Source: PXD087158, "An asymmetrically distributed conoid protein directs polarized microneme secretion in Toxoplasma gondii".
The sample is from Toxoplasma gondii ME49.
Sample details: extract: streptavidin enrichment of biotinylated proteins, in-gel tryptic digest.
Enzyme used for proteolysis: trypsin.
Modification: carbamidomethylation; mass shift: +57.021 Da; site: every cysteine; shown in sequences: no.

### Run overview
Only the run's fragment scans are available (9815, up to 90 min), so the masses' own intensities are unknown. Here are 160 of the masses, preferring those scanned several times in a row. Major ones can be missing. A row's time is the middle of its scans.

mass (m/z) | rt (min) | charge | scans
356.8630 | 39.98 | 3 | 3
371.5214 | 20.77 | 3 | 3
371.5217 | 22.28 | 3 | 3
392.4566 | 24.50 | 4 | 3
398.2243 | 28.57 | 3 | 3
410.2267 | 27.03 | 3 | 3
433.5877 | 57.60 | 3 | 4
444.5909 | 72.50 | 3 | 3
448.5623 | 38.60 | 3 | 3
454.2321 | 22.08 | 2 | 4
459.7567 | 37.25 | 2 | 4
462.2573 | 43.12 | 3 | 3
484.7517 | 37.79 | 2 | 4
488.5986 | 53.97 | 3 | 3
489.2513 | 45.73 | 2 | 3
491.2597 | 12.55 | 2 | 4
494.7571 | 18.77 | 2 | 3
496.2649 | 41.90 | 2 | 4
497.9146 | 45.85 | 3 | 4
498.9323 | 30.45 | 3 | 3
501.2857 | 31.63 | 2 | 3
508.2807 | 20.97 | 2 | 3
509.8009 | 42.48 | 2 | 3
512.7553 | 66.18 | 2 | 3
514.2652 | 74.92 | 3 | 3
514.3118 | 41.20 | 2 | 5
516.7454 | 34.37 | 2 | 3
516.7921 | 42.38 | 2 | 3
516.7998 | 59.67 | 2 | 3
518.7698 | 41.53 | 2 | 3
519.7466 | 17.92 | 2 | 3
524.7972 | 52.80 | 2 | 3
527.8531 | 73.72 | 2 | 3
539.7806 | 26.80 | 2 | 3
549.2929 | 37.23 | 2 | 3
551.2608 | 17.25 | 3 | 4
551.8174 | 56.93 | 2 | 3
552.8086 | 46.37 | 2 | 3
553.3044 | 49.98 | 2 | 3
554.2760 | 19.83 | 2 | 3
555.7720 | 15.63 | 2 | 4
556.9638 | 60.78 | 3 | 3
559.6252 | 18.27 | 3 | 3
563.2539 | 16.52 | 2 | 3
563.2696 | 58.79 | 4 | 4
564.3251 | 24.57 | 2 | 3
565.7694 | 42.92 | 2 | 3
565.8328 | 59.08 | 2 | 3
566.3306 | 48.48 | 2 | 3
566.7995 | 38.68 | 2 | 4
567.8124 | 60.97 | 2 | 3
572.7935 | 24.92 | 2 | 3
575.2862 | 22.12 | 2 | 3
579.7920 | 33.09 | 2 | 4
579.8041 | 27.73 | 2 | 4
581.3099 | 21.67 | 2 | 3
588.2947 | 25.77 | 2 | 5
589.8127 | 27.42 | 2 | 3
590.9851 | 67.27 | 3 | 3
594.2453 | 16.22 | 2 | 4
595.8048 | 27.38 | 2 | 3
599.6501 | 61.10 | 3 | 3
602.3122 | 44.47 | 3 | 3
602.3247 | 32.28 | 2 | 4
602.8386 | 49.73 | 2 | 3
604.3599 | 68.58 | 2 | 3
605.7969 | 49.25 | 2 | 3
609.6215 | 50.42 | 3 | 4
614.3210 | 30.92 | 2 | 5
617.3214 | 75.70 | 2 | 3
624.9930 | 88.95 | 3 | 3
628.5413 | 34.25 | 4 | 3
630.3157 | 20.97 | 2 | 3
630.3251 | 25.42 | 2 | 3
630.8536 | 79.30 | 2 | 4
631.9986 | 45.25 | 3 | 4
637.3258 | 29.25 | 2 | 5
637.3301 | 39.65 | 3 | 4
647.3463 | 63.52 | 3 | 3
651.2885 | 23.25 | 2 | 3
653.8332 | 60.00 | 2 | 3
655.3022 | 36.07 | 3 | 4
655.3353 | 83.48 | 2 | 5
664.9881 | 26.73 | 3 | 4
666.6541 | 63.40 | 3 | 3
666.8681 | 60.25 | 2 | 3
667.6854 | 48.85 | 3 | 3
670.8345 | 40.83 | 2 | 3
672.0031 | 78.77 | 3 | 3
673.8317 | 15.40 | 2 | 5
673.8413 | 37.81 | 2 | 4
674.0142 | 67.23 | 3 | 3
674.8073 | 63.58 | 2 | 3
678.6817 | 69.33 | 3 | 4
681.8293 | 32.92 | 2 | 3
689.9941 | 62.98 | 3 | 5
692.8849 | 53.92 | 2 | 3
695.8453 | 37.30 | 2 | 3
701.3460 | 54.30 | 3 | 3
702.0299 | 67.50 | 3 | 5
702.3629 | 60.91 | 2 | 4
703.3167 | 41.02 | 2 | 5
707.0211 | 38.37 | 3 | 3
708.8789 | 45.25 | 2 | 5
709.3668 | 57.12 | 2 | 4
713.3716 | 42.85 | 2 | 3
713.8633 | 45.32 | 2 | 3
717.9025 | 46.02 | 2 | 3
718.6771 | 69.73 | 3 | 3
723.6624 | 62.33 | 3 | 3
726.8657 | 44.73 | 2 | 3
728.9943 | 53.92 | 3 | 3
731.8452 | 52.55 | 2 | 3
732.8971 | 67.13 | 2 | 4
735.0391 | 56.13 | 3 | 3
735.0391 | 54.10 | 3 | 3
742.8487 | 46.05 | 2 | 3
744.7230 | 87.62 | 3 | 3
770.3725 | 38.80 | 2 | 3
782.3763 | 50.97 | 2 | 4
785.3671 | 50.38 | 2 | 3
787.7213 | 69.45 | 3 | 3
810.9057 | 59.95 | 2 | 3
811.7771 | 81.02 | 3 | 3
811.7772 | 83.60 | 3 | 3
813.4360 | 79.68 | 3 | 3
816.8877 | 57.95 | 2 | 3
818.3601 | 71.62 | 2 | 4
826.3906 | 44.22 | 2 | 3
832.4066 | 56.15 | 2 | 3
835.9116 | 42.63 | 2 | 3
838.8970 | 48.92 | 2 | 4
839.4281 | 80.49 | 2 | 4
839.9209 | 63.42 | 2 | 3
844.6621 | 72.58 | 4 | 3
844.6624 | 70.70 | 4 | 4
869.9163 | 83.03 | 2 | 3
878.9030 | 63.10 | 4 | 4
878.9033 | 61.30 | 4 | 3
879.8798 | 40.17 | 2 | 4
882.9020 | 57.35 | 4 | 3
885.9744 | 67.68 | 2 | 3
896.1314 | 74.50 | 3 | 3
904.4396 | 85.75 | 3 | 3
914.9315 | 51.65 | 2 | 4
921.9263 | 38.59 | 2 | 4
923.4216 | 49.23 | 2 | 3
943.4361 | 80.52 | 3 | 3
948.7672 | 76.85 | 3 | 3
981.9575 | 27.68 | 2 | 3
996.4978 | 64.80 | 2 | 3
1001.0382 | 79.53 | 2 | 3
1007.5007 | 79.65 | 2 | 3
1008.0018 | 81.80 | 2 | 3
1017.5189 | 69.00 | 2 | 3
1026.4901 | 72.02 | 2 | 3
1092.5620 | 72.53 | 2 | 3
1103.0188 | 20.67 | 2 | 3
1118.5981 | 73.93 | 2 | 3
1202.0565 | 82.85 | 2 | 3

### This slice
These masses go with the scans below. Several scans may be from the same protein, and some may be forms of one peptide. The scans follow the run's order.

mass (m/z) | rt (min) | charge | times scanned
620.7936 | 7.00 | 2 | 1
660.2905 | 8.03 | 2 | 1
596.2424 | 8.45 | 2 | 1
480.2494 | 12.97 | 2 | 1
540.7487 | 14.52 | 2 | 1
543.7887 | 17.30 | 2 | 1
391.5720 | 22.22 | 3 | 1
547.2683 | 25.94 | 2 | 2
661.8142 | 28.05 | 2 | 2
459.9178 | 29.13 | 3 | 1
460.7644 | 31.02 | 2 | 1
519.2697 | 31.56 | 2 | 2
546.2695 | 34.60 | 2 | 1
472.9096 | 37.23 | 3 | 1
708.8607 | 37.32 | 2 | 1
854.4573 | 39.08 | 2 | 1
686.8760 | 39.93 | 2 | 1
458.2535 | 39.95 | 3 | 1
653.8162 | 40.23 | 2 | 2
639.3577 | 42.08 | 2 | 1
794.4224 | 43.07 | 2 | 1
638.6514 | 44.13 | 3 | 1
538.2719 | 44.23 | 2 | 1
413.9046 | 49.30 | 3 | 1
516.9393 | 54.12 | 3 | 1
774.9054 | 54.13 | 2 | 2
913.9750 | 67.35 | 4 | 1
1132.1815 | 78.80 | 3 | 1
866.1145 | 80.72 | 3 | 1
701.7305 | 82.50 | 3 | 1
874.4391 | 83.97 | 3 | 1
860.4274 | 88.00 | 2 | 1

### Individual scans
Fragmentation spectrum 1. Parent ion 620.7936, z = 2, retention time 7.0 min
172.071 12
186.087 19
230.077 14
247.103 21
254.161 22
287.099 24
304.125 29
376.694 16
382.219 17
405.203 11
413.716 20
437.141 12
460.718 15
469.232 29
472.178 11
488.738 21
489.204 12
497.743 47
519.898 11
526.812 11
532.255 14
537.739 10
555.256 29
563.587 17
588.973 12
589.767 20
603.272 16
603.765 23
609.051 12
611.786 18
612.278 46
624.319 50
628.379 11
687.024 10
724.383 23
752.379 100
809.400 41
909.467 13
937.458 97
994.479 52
Sequence: RPQGGQQGQGNN
Probability correct: 0.99
Matched peaks:
b7	752.38
b9	937.46
b10	994.48
b6	624.32
b10++	497.74
precursor-NH3++	612.28
b8	809.40
b9++	469.23
y3	304.13
y3-NH3	287.10
a7	724.38
b2	254.16
y2	247.10
b10-H2O++	488.74
int QG	186.09
precursor-H2O++	611.79
b3	382.22
b7++	376.69
b9-NH3++	460.72
y2-NH3	230.08
a9	909.47
y5	489.20
int GN	172.07
b8++	405.20
y5-NH3	472.18

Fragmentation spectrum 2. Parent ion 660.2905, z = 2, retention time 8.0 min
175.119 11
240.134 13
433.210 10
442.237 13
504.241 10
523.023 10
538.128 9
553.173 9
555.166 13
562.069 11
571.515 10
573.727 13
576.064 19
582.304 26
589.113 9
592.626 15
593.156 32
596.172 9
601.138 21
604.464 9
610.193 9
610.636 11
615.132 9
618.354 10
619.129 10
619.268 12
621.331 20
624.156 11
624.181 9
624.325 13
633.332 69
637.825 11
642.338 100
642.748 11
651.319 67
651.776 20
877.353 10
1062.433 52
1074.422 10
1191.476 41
Sequence: KEGQEEDEEAR
Probability correct: 0.99
Matched peaks:
y9	1062.43
y10	1191.48
precursor-NH3++	651.78
b2-H2O	240.13
y5	619.27
y1	175.12
b9	1074.42
y7	877.35
y4	504.24

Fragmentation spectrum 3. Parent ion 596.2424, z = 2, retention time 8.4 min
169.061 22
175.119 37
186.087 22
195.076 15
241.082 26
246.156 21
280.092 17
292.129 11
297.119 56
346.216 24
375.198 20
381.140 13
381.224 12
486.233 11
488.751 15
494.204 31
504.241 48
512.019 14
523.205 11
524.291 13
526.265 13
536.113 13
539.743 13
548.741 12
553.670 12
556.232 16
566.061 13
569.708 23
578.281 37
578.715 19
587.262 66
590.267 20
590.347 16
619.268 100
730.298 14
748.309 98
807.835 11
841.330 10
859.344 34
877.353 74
Relative to scan 2, the neutral mass is about 128.10 Da lighter. The peaks in common include that scan's y1, y4, y5 and y7.
Sequence: EGQEEDEEAR
Probability correct: 0.98
Matched peaks:
y5	619.27
y6	748.31
y7	877.35
b3-H2O	297.12
y4	504.24
y1	175.12
y7-H2O	859.34
y8-H2O++	494.20
int GQ	186.09
b2-H2O	169.06
y2	246.16
y3	375.20
y6-H2O	730.30
y4-H2O	486.23
y9-NH3++	523.21

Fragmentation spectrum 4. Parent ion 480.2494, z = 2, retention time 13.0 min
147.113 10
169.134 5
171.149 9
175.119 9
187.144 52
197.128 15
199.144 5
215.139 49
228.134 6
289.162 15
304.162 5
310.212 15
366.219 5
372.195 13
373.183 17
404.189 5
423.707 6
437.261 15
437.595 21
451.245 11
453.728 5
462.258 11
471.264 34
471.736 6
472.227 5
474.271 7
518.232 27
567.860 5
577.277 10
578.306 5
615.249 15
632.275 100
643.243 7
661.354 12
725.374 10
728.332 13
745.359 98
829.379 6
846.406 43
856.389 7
Sequence: LTINNDNR
Probability correct: 0.99
Matched peaks:
y5	632.28
y6	745.36
a2	187.14
b2	215.14
y7	846.41
y4	518.23
y6++	373.18
b2-H2O	197.13
y5-NH3	615.25
y2	289.16
b3-H2O	310.21
y6-NH3	728.33
y1	175.12
y7++	423.71
precursor-NH3++	471.74
int IN	228.13
y7-NH3	829.38
y3	404.19

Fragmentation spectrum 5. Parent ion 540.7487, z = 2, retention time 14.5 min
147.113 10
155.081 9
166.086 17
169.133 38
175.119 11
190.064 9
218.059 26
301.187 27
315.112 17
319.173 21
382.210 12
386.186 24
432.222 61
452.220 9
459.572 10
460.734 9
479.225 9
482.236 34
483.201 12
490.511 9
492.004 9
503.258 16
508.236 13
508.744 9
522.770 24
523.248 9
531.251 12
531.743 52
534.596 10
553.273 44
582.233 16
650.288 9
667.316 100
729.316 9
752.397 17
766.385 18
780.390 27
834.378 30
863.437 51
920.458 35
Sequence: CGPVNAYGSR
Probability correct: 0.99
Matched peaks:
y6	667.32
y8++	432.22
precursor-H2O++	531.74
y8	863.44
y5	553.27
y9	920.46
y4	482.24
b2	218.06
y3	319.17
y7	766.39
b3	315.11
b6-NH3	582.23
int PVNA	382.21
y1	175.12
y9-NH3++	452.22
int GP	155.08
y6-NH3	650.29
a2	190.06
y9++	460.73

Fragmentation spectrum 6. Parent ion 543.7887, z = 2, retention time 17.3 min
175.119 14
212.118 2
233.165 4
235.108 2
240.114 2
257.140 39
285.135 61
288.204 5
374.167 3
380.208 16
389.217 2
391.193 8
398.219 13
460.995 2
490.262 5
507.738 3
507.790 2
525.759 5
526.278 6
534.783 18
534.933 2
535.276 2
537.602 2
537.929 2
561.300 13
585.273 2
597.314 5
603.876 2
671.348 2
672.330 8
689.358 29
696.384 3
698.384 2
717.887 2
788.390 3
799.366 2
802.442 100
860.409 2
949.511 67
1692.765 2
Sequence: HFIQAVSER
Probability correct: 0.99
Matched peaks:
y7	802.44
y8	949.51
b2	285.14
a2	257.14
y6	689.36
precursor-H2O++	534.78
b3-H2O	380.21
y1	175.12
y5	561.30
b3	398.22
y6-NH3	672.33
y3	391.19
b4	526.28
y4	490.26
b5	597.31
y3-NH3	374.17
b6	696.38
y6-H2O	671.35
int FIQ	389.22
precursor-NH3++	535.28

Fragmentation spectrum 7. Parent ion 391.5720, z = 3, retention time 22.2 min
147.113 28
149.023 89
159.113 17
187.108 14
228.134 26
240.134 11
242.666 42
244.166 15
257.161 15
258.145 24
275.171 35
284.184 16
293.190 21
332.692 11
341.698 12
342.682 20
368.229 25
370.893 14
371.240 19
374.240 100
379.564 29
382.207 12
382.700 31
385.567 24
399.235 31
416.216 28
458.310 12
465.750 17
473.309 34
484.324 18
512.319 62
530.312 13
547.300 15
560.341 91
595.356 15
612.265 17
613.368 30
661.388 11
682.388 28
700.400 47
Sequence: IRELTSVVQK
Probability correct: 0.99
Matched peaks:
y3	374.24
y5	560.34
b4	512.32
b6	700.40
y2	275.17
y4	473.31
b3	399.24
b5	613.37
b6-H2O	682.39
y1	147.11
int VQ	228.13
y2-NH3	258.15
precursor-H2O+++	385.57
a3	371.24
a4	484.32
int SV-CO	159.11
y2-H2O	257.16
b5-H2O	595.36
int SV	187.11
y9++	530.31
b6-H2O++	341.70
b3-NH3	382.21
y6	661.39

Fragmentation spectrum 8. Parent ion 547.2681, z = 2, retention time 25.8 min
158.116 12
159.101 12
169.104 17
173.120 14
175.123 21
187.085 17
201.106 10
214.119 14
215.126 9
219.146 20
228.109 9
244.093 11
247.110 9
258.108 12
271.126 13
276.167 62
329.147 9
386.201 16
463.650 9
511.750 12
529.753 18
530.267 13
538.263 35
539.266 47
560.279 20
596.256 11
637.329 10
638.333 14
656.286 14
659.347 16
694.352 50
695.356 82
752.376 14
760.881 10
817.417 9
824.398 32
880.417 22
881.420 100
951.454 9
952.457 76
Sequence: AAAGEGVFDTR
Probability correct: 0.99
Matched peaks:
y2	276.17
y6	694.35
y4	538.26
y8	880.42
b3	214.12
int AGE	258.11
y10++	511.75
int GEG	244.09
y5	637.33
int AAGE	329.15
y9	951.45

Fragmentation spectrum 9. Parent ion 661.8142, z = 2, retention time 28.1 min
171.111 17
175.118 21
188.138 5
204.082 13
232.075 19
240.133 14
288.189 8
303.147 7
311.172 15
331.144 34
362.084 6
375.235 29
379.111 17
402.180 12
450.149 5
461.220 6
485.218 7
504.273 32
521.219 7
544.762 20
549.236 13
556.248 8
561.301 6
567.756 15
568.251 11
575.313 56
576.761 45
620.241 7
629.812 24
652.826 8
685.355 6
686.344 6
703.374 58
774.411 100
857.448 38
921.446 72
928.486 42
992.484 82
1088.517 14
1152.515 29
Sequence: GLCAM[Oxidation]AQAESLR
Probability correct: 0.99
Matched peaks:
y7	774.41
y9	992.48
y8	921.45
y6	703.37
y5	575.31
y10++	576.76
y9-CH4SO	928.49
y8-CH4SO	857.45
b3	331.14
y4	504.27
y10	1152.52
y3	375.24
precursor-CH4SO++	629.81
y1	175.12
y10-CH4SO++	544.76
int CA	232.08
b2	171.11
int CAM[Oxidation]	379.11
y10-H2O++	567.76
y10-CH4SO	1088.52
int CA-CO	204.08
b4	402.18
y10-NH3++	568.25
a3	303.15
b5-CH4SO	485.22
y6-NH3	686.34
int CAM[Oxidation]A	450.15

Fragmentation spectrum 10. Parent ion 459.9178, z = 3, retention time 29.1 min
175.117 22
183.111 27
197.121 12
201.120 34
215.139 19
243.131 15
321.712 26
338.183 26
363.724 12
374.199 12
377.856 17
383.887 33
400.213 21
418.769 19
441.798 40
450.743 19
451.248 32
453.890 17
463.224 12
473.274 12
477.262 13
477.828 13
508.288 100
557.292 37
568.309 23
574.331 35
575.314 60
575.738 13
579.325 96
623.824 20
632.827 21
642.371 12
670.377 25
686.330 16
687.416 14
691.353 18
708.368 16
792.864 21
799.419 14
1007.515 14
Sequence: IEKGELEAGIYR
Probability correct: 0.99
Matched peaks:
y4	508.29
y5	579.33
b5	557.29
y2	338.18
b6	670.38
y10++	568.31
y1	175.12
b7++	400.21
y11++	632.83
y11-H2O++	623.82
a2	215.14
y6	708.37
b2	243.13
b7	799.42
y9	1007.52

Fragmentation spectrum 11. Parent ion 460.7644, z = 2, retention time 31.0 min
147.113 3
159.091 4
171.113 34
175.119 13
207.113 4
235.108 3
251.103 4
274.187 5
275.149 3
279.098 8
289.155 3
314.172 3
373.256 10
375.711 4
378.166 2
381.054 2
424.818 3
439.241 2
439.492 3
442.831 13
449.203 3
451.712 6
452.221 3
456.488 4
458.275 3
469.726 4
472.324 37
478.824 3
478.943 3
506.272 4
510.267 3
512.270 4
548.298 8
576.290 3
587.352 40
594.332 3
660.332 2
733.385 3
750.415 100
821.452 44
Sequence: VAYDVVVR
Probability correct: 0.99
Matched peaks:
y6	750.42
y7	821.45
y5	587.35
y4	472.32
b2	171.11
y1	175.12
y3	373.26
int YD	279.10
y2	274.19
y6++	375.71
int AY-CO	207.11
int YD-CO	251.10
b4	449.20
y6-NH3	733.39
int AY	235.11
int DVV	314.17
int YDV	378.17

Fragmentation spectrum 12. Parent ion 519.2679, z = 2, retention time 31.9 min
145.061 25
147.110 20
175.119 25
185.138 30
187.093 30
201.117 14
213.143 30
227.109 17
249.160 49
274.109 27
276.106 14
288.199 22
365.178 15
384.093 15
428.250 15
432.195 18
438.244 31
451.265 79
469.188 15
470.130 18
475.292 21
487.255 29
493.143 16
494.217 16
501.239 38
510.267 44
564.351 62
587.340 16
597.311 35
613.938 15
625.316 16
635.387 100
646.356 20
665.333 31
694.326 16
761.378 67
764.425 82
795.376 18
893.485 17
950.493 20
Sequence: SGEEALYLR
Probability correct: 0.99
Matched peaks:
y5	635.39
y6	764.43
y3	451.27
y4	564.35
precursor-H2O++	510.27
y1	175.12
b2	145.06
y2	288.20
y8	950.49
y7	893.49

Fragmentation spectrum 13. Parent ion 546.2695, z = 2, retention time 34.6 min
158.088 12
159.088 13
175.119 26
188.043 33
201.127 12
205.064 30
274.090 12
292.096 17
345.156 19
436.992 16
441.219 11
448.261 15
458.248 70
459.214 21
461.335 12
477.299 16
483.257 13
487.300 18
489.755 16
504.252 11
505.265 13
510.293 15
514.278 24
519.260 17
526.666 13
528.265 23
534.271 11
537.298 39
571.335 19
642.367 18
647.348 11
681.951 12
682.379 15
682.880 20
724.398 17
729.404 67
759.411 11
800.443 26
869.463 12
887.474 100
Sequence: GM[Oxidation]SASALPWR
Probability correct: 0.99
Matched peaks:
y8	887.47
y3	458.25
y6	729.40
b2	205.06
y7	800.44
y1	175.12
y4	571.34
y5	642.37
b3	292.10
y8-H2O	869.46

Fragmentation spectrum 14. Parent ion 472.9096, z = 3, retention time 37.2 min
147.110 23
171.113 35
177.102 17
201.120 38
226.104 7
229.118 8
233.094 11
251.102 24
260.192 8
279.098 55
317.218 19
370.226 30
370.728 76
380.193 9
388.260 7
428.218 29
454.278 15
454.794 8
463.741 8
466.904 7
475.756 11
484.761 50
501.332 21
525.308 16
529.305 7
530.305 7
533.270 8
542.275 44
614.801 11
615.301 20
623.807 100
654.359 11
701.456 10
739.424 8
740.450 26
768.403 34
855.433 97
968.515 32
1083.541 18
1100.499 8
Sequence: GIYDLSNEAHGIK
Probability correct: 0.99
Matched peaks:
y11++	623.81
y8	855.43
int YD	279.10
y9++	484.76
y10++	542.28
b2	171.11
y7	768.40
y9	968.52
y8++	428.22
int YD-CO	251.10
y1	147.11
y11-NH3++	615.30
y3	317.22
y10	1083.54
y5	525.31
y4	454.28
y11-H2O++	614.80
y6	654.36
y9-H2O++	475.76
b10	1100.50
int DL	229.12
y10-H2O++	533.27
precursor-H2O+++	466.90

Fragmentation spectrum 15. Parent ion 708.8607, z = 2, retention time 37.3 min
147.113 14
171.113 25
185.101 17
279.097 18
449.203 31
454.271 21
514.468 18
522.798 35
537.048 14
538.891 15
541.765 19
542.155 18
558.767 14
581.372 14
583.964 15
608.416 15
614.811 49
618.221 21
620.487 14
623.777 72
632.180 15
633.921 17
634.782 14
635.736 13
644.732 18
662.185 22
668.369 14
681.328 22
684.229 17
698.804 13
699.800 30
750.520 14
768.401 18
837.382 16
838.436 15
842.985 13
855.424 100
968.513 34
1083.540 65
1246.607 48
The same neutral mass as scan 14, in a different charge state and at about the same time. Recurring here: that scan's b2, y1, y7, y8, y9 and y10.
Sequence: GIYDLSNEAHGIK
Probability correct: 0.99
Matched peaks:
y8	855.42
y10	1083.54
y11	1246.61
y9	968.51
b4	449.20
b2	171.11
int YD	279.10
y7	768.40
y1	147.11

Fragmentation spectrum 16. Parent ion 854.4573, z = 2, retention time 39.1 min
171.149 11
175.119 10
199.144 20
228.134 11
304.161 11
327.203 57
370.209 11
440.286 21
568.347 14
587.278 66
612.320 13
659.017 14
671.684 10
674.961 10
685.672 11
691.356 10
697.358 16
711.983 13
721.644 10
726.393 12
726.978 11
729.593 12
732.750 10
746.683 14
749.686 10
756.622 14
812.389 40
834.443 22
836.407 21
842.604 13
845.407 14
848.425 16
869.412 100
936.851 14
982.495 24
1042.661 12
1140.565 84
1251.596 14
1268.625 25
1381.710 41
Sequence: VVQLQGTLGPQPGEER
Probability correct: 0.99
Matched peaks:
y8	869.41
y11	1140.57
y5	587.28
b3	327.20
y13	1381.71
y7	812.39
y12	1268.63
y9	982.50
b4	440.29
b2	199.14
b5	568.35
y12-NH3	1251.60
int QLQ	370.21
y2	304.16
int VQ	228.13
a2	171.15
y13++	691.36
y1	175.12

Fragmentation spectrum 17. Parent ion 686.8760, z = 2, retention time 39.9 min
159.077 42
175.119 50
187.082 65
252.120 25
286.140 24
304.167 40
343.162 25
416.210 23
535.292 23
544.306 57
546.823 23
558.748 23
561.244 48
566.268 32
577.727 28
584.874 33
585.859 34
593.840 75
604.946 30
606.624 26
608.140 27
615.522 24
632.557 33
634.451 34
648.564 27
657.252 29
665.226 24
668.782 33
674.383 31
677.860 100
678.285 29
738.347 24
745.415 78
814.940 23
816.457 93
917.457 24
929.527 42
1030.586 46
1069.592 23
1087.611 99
Sequence: DAVGTLAALKEER
Probability correct: 0.99
Matched peaks:
precursor-H2O++	677.86
y10	1087.61
y7	816.46
y6	745.42
y11++	593.84
y10++	544.31
y1	175.12
y9	1030.59
a2	159.08
y8	929.53
y2	304.17
y5	674.38
b4	343.16
b3	286.14
b11	1069.59
b11++	535.29

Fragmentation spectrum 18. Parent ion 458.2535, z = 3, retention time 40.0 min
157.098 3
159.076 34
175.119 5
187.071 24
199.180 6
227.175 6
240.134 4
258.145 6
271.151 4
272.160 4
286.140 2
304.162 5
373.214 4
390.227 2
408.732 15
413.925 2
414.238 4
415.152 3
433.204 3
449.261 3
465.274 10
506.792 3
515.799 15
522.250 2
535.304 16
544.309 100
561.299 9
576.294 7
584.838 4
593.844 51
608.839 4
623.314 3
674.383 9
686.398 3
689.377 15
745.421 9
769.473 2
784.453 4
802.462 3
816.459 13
The same neutral mass as scan 17, at another charge and at about the same time. The peaks in common include scan 17's b11++, y1, y2, y5, y6, y7, y10++ and y11++.
Sequence: DAVGTLAALKEER
Probability correct: 0.99
Matched peaks:
y10++	544.31
y11++	593.84
a2	159.08
b2	187.07
b11++	535.30
y9++	515.80
y7++	408.73
y7	816.46
y8++	465.27
y4	561.30
y6	745.42
y5	674.38
a3	258.15
y1	175.12
y2	304.16
int GTL	272.16
y11-H2O++	584.84
y6++	373.21
int VG	157.10
y3	433.20
y9-H2O++	506.79
b3	286.14

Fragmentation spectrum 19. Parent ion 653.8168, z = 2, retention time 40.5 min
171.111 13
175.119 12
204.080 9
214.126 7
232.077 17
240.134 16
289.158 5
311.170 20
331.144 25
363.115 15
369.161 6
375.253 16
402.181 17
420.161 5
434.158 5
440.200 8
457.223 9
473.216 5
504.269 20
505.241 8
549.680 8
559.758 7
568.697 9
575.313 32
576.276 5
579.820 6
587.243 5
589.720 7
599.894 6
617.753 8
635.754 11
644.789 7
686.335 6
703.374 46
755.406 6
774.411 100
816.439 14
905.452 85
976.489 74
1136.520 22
Against scan 9, the neutral mass is about 15.99 Da lighter. Shared peaks include scan 9's b2, b3, b4, y1, y5, y6 and y7. Shifted by that mass: scan 9's y8 to 905.45, y9 to 976.49, y10 to 1136.52.
Sequence: GLCAMAQAESLR
Probability correct: 0.99
Matched peaks:
y7	774.41
y8	905.45
y9	976.49
y6	703.37
y5	575.31
b3	331.14
y10	1136.52
int CA	232.08
b4	402.18
int CAM	363.12
b2	171.11
y1	175.12
int CA-CO	204.08
y10-H2O++	559.76

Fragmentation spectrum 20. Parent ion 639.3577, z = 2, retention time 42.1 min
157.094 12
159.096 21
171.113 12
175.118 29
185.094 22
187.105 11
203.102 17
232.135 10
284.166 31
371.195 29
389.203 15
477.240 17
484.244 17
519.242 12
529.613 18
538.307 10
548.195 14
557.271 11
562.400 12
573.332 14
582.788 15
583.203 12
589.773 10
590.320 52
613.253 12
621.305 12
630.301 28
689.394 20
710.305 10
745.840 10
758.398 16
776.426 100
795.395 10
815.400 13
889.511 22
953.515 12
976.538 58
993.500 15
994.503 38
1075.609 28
Sequence: TTVSISVLSSQR
Probability correct: 0.99
Matched peaks:
y7	776.43
y9	976.54
y5	590.32
y1	175.12
b4-H2O	371.20
y10	1075.61
y8	889.51
b2-H2O	185.09
y6	689.39
b2	203.10
y4	477.24
b4	389.20
y10++	538.31

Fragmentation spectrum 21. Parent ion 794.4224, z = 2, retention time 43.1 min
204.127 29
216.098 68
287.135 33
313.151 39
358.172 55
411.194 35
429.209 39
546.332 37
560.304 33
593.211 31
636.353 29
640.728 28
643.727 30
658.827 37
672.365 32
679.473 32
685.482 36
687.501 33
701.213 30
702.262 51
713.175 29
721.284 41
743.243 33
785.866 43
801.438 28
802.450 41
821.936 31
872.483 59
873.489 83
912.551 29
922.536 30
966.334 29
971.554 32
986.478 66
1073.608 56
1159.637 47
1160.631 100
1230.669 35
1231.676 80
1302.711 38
Sequence: SGAAAASTVALQLGADGK
Probability correct: 0.90
Matched peaks:
b3	216.10
y9	872.48
b5	358.17
y12	1159.64
b6	429.21
b6-H2O	411.19
y13	1230.67
b4	287.14
y6	560.30
y10	971.55

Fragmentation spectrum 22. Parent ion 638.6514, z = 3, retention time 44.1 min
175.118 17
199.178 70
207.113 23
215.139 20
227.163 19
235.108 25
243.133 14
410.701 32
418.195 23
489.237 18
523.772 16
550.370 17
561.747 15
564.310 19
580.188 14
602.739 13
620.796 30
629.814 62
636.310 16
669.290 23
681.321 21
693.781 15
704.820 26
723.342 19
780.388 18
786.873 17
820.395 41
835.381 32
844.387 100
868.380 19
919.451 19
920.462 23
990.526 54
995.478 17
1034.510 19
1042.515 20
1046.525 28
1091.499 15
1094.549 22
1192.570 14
Sequence: LIN[Deamidated]SVGHTGDVPSFAGADR
Probability correct: 0.98
Matched peaks:
y17++	844.39
a2	199.18
y8	820.40
y8++	410.70
y17-H2O++	835.38
int SF	235.11
int SF-CO	207.11
b11	1094.55
y7	723.34
y5	489.24
b10	995.48
y1	175.12
y16++	786.87
y6	636.31
y12	1192.57

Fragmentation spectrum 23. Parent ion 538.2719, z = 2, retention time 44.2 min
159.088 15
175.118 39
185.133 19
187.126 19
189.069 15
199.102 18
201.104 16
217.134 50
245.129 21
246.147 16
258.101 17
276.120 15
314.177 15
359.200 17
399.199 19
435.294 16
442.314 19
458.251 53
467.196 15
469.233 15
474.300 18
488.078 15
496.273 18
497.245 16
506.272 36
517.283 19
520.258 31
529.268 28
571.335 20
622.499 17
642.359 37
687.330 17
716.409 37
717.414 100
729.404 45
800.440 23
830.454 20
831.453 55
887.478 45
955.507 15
Relative to scan 13, the neutral mass is about 16.00 Da lighter. Shared peaks include that scan's y1, y3, y4, y6, y7 and y8. Moved by the same mass: that scan's b2 to 189.07.
Sequence: GMSASALPWR
Probability correct: 0.99
Matched peaks:
y3	458.25
y6	729.40
y8	887.48
y1	175.12
precursor-H2O++	529.27
y7	800.44
y4	571.34
b2	189.07

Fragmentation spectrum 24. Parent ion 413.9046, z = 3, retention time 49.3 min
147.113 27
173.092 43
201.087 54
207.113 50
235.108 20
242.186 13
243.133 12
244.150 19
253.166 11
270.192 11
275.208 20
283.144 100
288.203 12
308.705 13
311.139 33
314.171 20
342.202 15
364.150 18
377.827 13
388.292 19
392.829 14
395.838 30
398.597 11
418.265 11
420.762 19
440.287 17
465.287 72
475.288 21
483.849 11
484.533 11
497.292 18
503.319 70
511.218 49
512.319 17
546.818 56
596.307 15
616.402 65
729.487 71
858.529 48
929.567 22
Sequence: FYAEILDLKK
Probability correct: 0.99
Matched peaks:
a2	283.14
y8++	465.29
y6	729.49
y4	503.32
y5	616.40
y9++	546.82
int AE	201.09
int YA-CO	207.11
b4	511.22
y7	858.53
int AE-CO	173.09
b2	311.14
y1	147.11
y8	929.57
int YA	235.11
y2	275.21
int AEI	314.17
y3	388.29
y7-H2O++	420.76
int YAE	364.15
int ILD	342.20
int LK	242.19
y5++	308.71
int EI	243.13

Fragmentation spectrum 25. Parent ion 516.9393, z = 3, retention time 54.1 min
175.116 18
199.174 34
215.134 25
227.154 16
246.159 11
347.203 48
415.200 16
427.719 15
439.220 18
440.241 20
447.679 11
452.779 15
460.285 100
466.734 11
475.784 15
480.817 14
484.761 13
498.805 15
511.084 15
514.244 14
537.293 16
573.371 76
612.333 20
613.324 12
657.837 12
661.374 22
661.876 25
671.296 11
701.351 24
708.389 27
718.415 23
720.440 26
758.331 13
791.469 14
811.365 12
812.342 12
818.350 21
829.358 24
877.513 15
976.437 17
Sequence: TAQNVDEAFILTAR
Probability correct: 0.99
Matched peaks:
y4	460.29
y5	573.37
y3	347.20
y6	720.44
b8	829.36
y1	175.12
b9	976.44
b4	415.20
y7	791.47
b7	758.33
b8-H2O	811.37
b8-NH3	812.34
y2	246.16

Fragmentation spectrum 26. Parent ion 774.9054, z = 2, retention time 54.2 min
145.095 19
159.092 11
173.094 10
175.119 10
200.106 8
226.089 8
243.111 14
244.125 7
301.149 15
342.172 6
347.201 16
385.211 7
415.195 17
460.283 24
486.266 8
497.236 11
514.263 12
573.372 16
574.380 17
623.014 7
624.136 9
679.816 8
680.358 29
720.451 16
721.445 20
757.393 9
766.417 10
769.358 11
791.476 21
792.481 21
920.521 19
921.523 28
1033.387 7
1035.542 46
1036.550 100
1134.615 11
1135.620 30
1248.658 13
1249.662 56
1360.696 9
Same neutral mass as scan 25, at another charge and at about the same time. Recurring here: that scan's b4, y1, y3, y4, y5, y6 and y7.
Sequence: TAQNVDEAFILTAR
Probability correct: 0.99
Matched peaks:
y9	1035.54
y12-NH3++	680.36
y4	460.28
y7 isotope	792.48
y7	791.48
a2	145.10
y8	920.52
b4	415.20
y5	573.37
y6	720.45
y3	347.20
b3	301.15
int QN	243.11
y11	1248.66
b5	514.26
y10	1134.62
b5-NH3	497.24
b2	173.09
y1	175.12
a5	486.27

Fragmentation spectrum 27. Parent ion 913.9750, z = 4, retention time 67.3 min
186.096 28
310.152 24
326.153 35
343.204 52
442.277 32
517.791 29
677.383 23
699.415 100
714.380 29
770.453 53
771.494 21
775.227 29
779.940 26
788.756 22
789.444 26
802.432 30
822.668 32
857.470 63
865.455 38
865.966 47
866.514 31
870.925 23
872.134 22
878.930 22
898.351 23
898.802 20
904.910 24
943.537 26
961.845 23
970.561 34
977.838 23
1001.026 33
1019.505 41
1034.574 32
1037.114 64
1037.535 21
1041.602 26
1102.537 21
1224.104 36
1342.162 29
Sequence: RLPAPAAQQTPASSSLCVSDPSVGSFALSAGTVVPAR
Probability correct: 0.90
Matched peaks:
y7	699.42
y8	770.45
y18++	865.97
b20++	1019.51
b25-H2O++	1224.10
y10	970.56
y4	442.28
b10	1034.57
b27++	1342.16
b10++	517.79
y11	1041.60
b22-H2O++	1102.54

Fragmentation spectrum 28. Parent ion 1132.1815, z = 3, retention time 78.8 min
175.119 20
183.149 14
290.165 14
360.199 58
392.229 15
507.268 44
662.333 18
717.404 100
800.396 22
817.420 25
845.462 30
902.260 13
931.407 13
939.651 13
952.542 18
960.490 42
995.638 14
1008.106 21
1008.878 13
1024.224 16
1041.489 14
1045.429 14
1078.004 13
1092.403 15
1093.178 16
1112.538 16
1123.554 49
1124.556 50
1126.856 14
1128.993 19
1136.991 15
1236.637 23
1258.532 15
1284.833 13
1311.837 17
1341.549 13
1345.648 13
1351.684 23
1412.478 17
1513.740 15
Sequence: LFNQSAGVDSGFDGGNDEAYNLYDQPLFANR
Probability correct: 0.90
Matched peaks:
y6	717.40
y3	360.20
y9 isotope	1124.56
y9	1123.55
y4	507.27
y8	960.49
y7	845.46
b8	817.42
y10	1236.64
b8-NH3	800.40
y1	175.12
y12	1513.74

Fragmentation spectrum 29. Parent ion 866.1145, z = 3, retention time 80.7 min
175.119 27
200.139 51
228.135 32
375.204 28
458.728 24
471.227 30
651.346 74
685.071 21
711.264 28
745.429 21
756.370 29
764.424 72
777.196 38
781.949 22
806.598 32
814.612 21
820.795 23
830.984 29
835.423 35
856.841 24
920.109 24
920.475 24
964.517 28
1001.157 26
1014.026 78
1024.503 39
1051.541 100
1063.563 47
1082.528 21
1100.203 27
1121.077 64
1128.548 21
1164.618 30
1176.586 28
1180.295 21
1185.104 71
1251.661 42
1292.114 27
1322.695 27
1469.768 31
Sequence: NLQDVSINDKFASLSEALYIAER
Probability correct: 0.99
Matched peaks:
y9	1051.54
y18++	1014.03
y5	651.35
y6	764.42
y21++	1185.10
y20++	1121.08
a2	200.14
y19++	1063.56
y11	1251.66
b2	228.14
y13	1469.77
y10	1164.62
y8	964.52
y3	375.20
y21-NH3++	1176.59
y12	1322.70
y1	175.12

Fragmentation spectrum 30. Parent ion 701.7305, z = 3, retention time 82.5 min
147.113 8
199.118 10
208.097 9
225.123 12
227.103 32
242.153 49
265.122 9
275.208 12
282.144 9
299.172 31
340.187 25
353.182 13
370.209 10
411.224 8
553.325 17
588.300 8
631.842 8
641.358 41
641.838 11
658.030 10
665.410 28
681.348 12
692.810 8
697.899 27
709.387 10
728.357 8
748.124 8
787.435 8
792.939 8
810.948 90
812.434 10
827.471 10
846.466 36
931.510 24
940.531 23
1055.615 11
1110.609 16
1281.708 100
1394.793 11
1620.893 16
Sequence: LQGLAPELPEDLYYLIKK
Probability correct: 0.99
Matched peaks:
y10	1281.71
y13++	810.95
y10++	641.36
y14++	846.47
int PE	227.10
b3	299.17
y11++	697.90
int PEL	340.19
y13	1620.89
b2-NH3	225.12
y2	275.21
y11	1394.79
y8	1055.62
b7	709.39
int QGLA	370.21
b3-NH3	282.14
int LAPE	411.22
y1	147.11

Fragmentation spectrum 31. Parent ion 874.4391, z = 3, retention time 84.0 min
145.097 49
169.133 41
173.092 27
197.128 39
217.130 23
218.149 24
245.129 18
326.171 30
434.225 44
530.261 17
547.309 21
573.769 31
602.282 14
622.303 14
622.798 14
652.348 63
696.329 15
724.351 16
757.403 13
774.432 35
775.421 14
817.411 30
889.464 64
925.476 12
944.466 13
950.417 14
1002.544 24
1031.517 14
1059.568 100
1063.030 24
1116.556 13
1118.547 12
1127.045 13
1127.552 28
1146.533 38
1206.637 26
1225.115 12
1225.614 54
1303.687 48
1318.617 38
Sequence: TAPVEFEKDVSDPFGLDNLLSEAK
Probability correct: 0.99
Matched peaks:
y10	1059.57
y8	889.46
y12++	652.35
a2	145.10
y12	1303.69
y4	434.23
int PV-CO	169.13
int PV	197.13
b12	1318.62
y7	774.43
int PVE	326.17
y20++ isotope	1127.55
b2	173.09
y11	1206.64
y2	218.15
y9	1002.54
y5	547.31
int PF	245.13
int PFGLD	530.26
int PVEFE	602.28
y7-NH3	757.40
y20++	1127.05
b10	1116.56
y20-NH3++	1118.55
y22++	1225.12

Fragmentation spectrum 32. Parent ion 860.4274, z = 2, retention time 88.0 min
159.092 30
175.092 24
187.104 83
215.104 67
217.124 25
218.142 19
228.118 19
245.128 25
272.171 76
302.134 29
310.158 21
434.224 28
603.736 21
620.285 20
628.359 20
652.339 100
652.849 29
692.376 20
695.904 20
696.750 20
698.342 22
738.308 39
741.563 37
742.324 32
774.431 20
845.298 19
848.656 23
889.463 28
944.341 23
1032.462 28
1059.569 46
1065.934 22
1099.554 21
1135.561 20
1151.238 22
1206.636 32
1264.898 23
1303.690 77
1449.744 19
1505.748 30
Against scan 31, this peptide measures about 901.46 Da lighter. The peaks in common include scan 31's y4, y7, y8, y10, y11 and y12. Moved by the same mass: that scan's b10 to 215.10 (b2 here).
Sequence: DVSDPFGLDNLLSEAK
Probability correct: 0.99
Matched peaks:
y12	1303.69
b2	215.10
y10	1059.57
y11	1206.64
y14	1505.75
b3	302.13
y8	889.46
y4	434.22
int PF	245.13
y7	774.43

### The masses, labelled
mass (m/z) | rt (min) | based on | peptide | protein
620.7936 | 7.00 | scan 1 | RPQGGQQGQGNN | RPS26
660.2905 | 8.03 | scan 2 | KEGQEEDEEAR | SKIP/SNW domain-containing protein (A0A125YK64)
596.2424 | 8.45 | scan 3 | EGQEEDEEAR | SKIP/SNW domain-containing protein (A0A125YK64)
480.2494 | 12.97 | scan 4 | LTINNDNR | Zinc finger (CCCH type) motif-containing protein (A0A125YK67)
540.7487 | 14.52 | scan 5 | CGPVNAYGSR | Small GTPase Rab2, putative (A0A125YL14)
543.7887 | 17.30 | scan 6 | HFIQAVSER | Zinc finger (CCCH type) motif-containing protein (A0A125YK67)
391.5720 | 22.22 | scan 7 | IRELTSVVQK | RPS3
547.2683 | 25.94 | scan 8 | AAAGEGVFDTR | SKIP/SNW domain-containing protein (A0A125YK64)
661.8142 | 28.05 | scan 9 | GLCAM[Oxidation]AQAESLR | RPS3
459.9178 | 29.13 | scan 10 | IEKGELEAGIYR | Zinc finger (CCCH type) motif-containing protein (A0A125YK67)
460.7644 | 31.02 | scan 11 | VAYDVVVR | SKIP/SNW domain-containing protein (A0A125YK64)
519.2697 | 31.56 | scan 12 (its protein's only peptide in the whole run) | SGEEALYLR | Micro-fibrillar-associated protein 1 (A0A125YVK8) (rests on one peptide)
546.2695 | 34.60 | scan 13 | GM[Oxidation]SASALPWR | RPS13
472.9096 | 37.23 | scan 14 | GIYDLSNEAHGIK | Small GTPase Rab2, putative (A0A125YL14)
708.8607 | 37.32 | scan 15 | GIYDLSNEAHGIK | Small GTPase Rab2, putative (A0A125YL14)
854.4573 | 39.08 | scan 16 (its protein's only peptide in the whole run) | VVQLQGTLGPQPGEER | Tyrosine kinase-like (TKL) protein (S8GEB4) (rests on one peptide)
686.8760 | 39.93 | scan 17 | DAVGTLAALKEER | SKIP/SNW domain-containing protein (A0A125YK64)
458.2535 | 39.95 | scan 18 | DAVGTLAALKEER | SKIP/SNW domain-containing protein (A0A125YK64)
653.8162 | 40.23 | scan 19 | GLCAMAQAESLR | RPS3
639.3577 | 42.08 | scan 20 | TTVSISVLSSQR | Malic enzyme (A0A125YY60)
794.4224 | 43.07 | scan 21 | SGAAAASTVALQLGADGK | SKIP/SNW domain-containing protein (A0A125YK64)
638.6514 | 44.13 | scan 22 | LIN[Deamidated]SVGHTGDVPSFAGADR | SKIP/SNW domain-containing protein (A0A125YK64)
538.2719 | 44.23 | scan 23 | GMSASALPWR | RPS13
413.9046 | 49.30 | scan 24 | FYAEILDLKK | Malic enzyme (A0A125YY60)
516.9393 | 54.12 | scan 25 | TAQNVDEAFILTAR | Small GTPase Rab2, putative (A0A125YL14)
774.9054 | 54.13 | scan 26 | TAQNVDEAFILTAR | Small GTPase Rab2, putative (A0A125YL14)
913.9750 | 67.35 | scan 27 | RLPAPAAQQTPASSSLCVSDPSVGSFALSAGTVVPAR | SKIP/SNW domain-containing protein (A0A125YK64)
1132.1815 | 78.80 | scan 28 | LFNQSAGVDSGFDGGNDEAYNLYDQPLFANR | SKIP/SNW domain-containing protein (A0A125YK64)
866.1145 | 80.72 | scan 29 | NLQDVSINDKFASLSEALYIAER | SKIP/SNW domain-containing protein (A0A125YK64)
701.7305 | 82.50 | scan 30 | LQGLAPELPEDLYYLIKK | RPS13
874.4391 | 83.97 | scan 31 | TAPVEFEKDVSDPFGLDNLLSEAK | SKIP/SNW domain-containing protein (A0A125YK64)
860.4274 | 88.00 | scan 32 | DVSDPFGLDNLLSEAK | SKIP/SNW domain-containing protein (A0A125YK64)

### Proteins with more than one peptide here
- Scans 2, 3, 8, 11, 17, 18, 21, 22, 27, 28, 29, 31 and 32: 12 peptides of SKIP/SNW domain-containing protein (TGME49_233190, A0A125YK64). These scans cover residues 7-43, 59-71, 122-147, 326-348, 395-405, 453-494, 508-526 and 532-555 of its 557 residues.
- Scans 4, 6 and 10: 3 peptides of Zinc finger (CCCH type) motif-containing protein (TGME49_226560, A0A125YK67). These scans cover residues 67-75, 93-100 and 129-140 of its 401 residues.
- Scans 5, 14, 15, 25 and 26: 3 peptides of Small GTPase Rab2, putative (TGME49_312050, A0A125YL14). These scans cover residues 152-165 and 174-196 of its 214 residues.
- Scans 7, 9 and 19: 2 peptides of 40S ribosomal protein S3 (RPS3, S8EZS1). These scans cover residues 88-97 and 117-128 of its 255 residues.
- Scans 13, 23 and 30: 2 peptides of Ribosomal protein RPS13 (RPS13, A0A125YSG4). These scans cover residues 10-19 and 77-94 of its 151 residues.
- Scans 20 and 24: 2 peptides of Malic enzyme (TGME49_286440, A0A125YY60). These scans cover residues 143-152 and 337-348 of its 370 residues.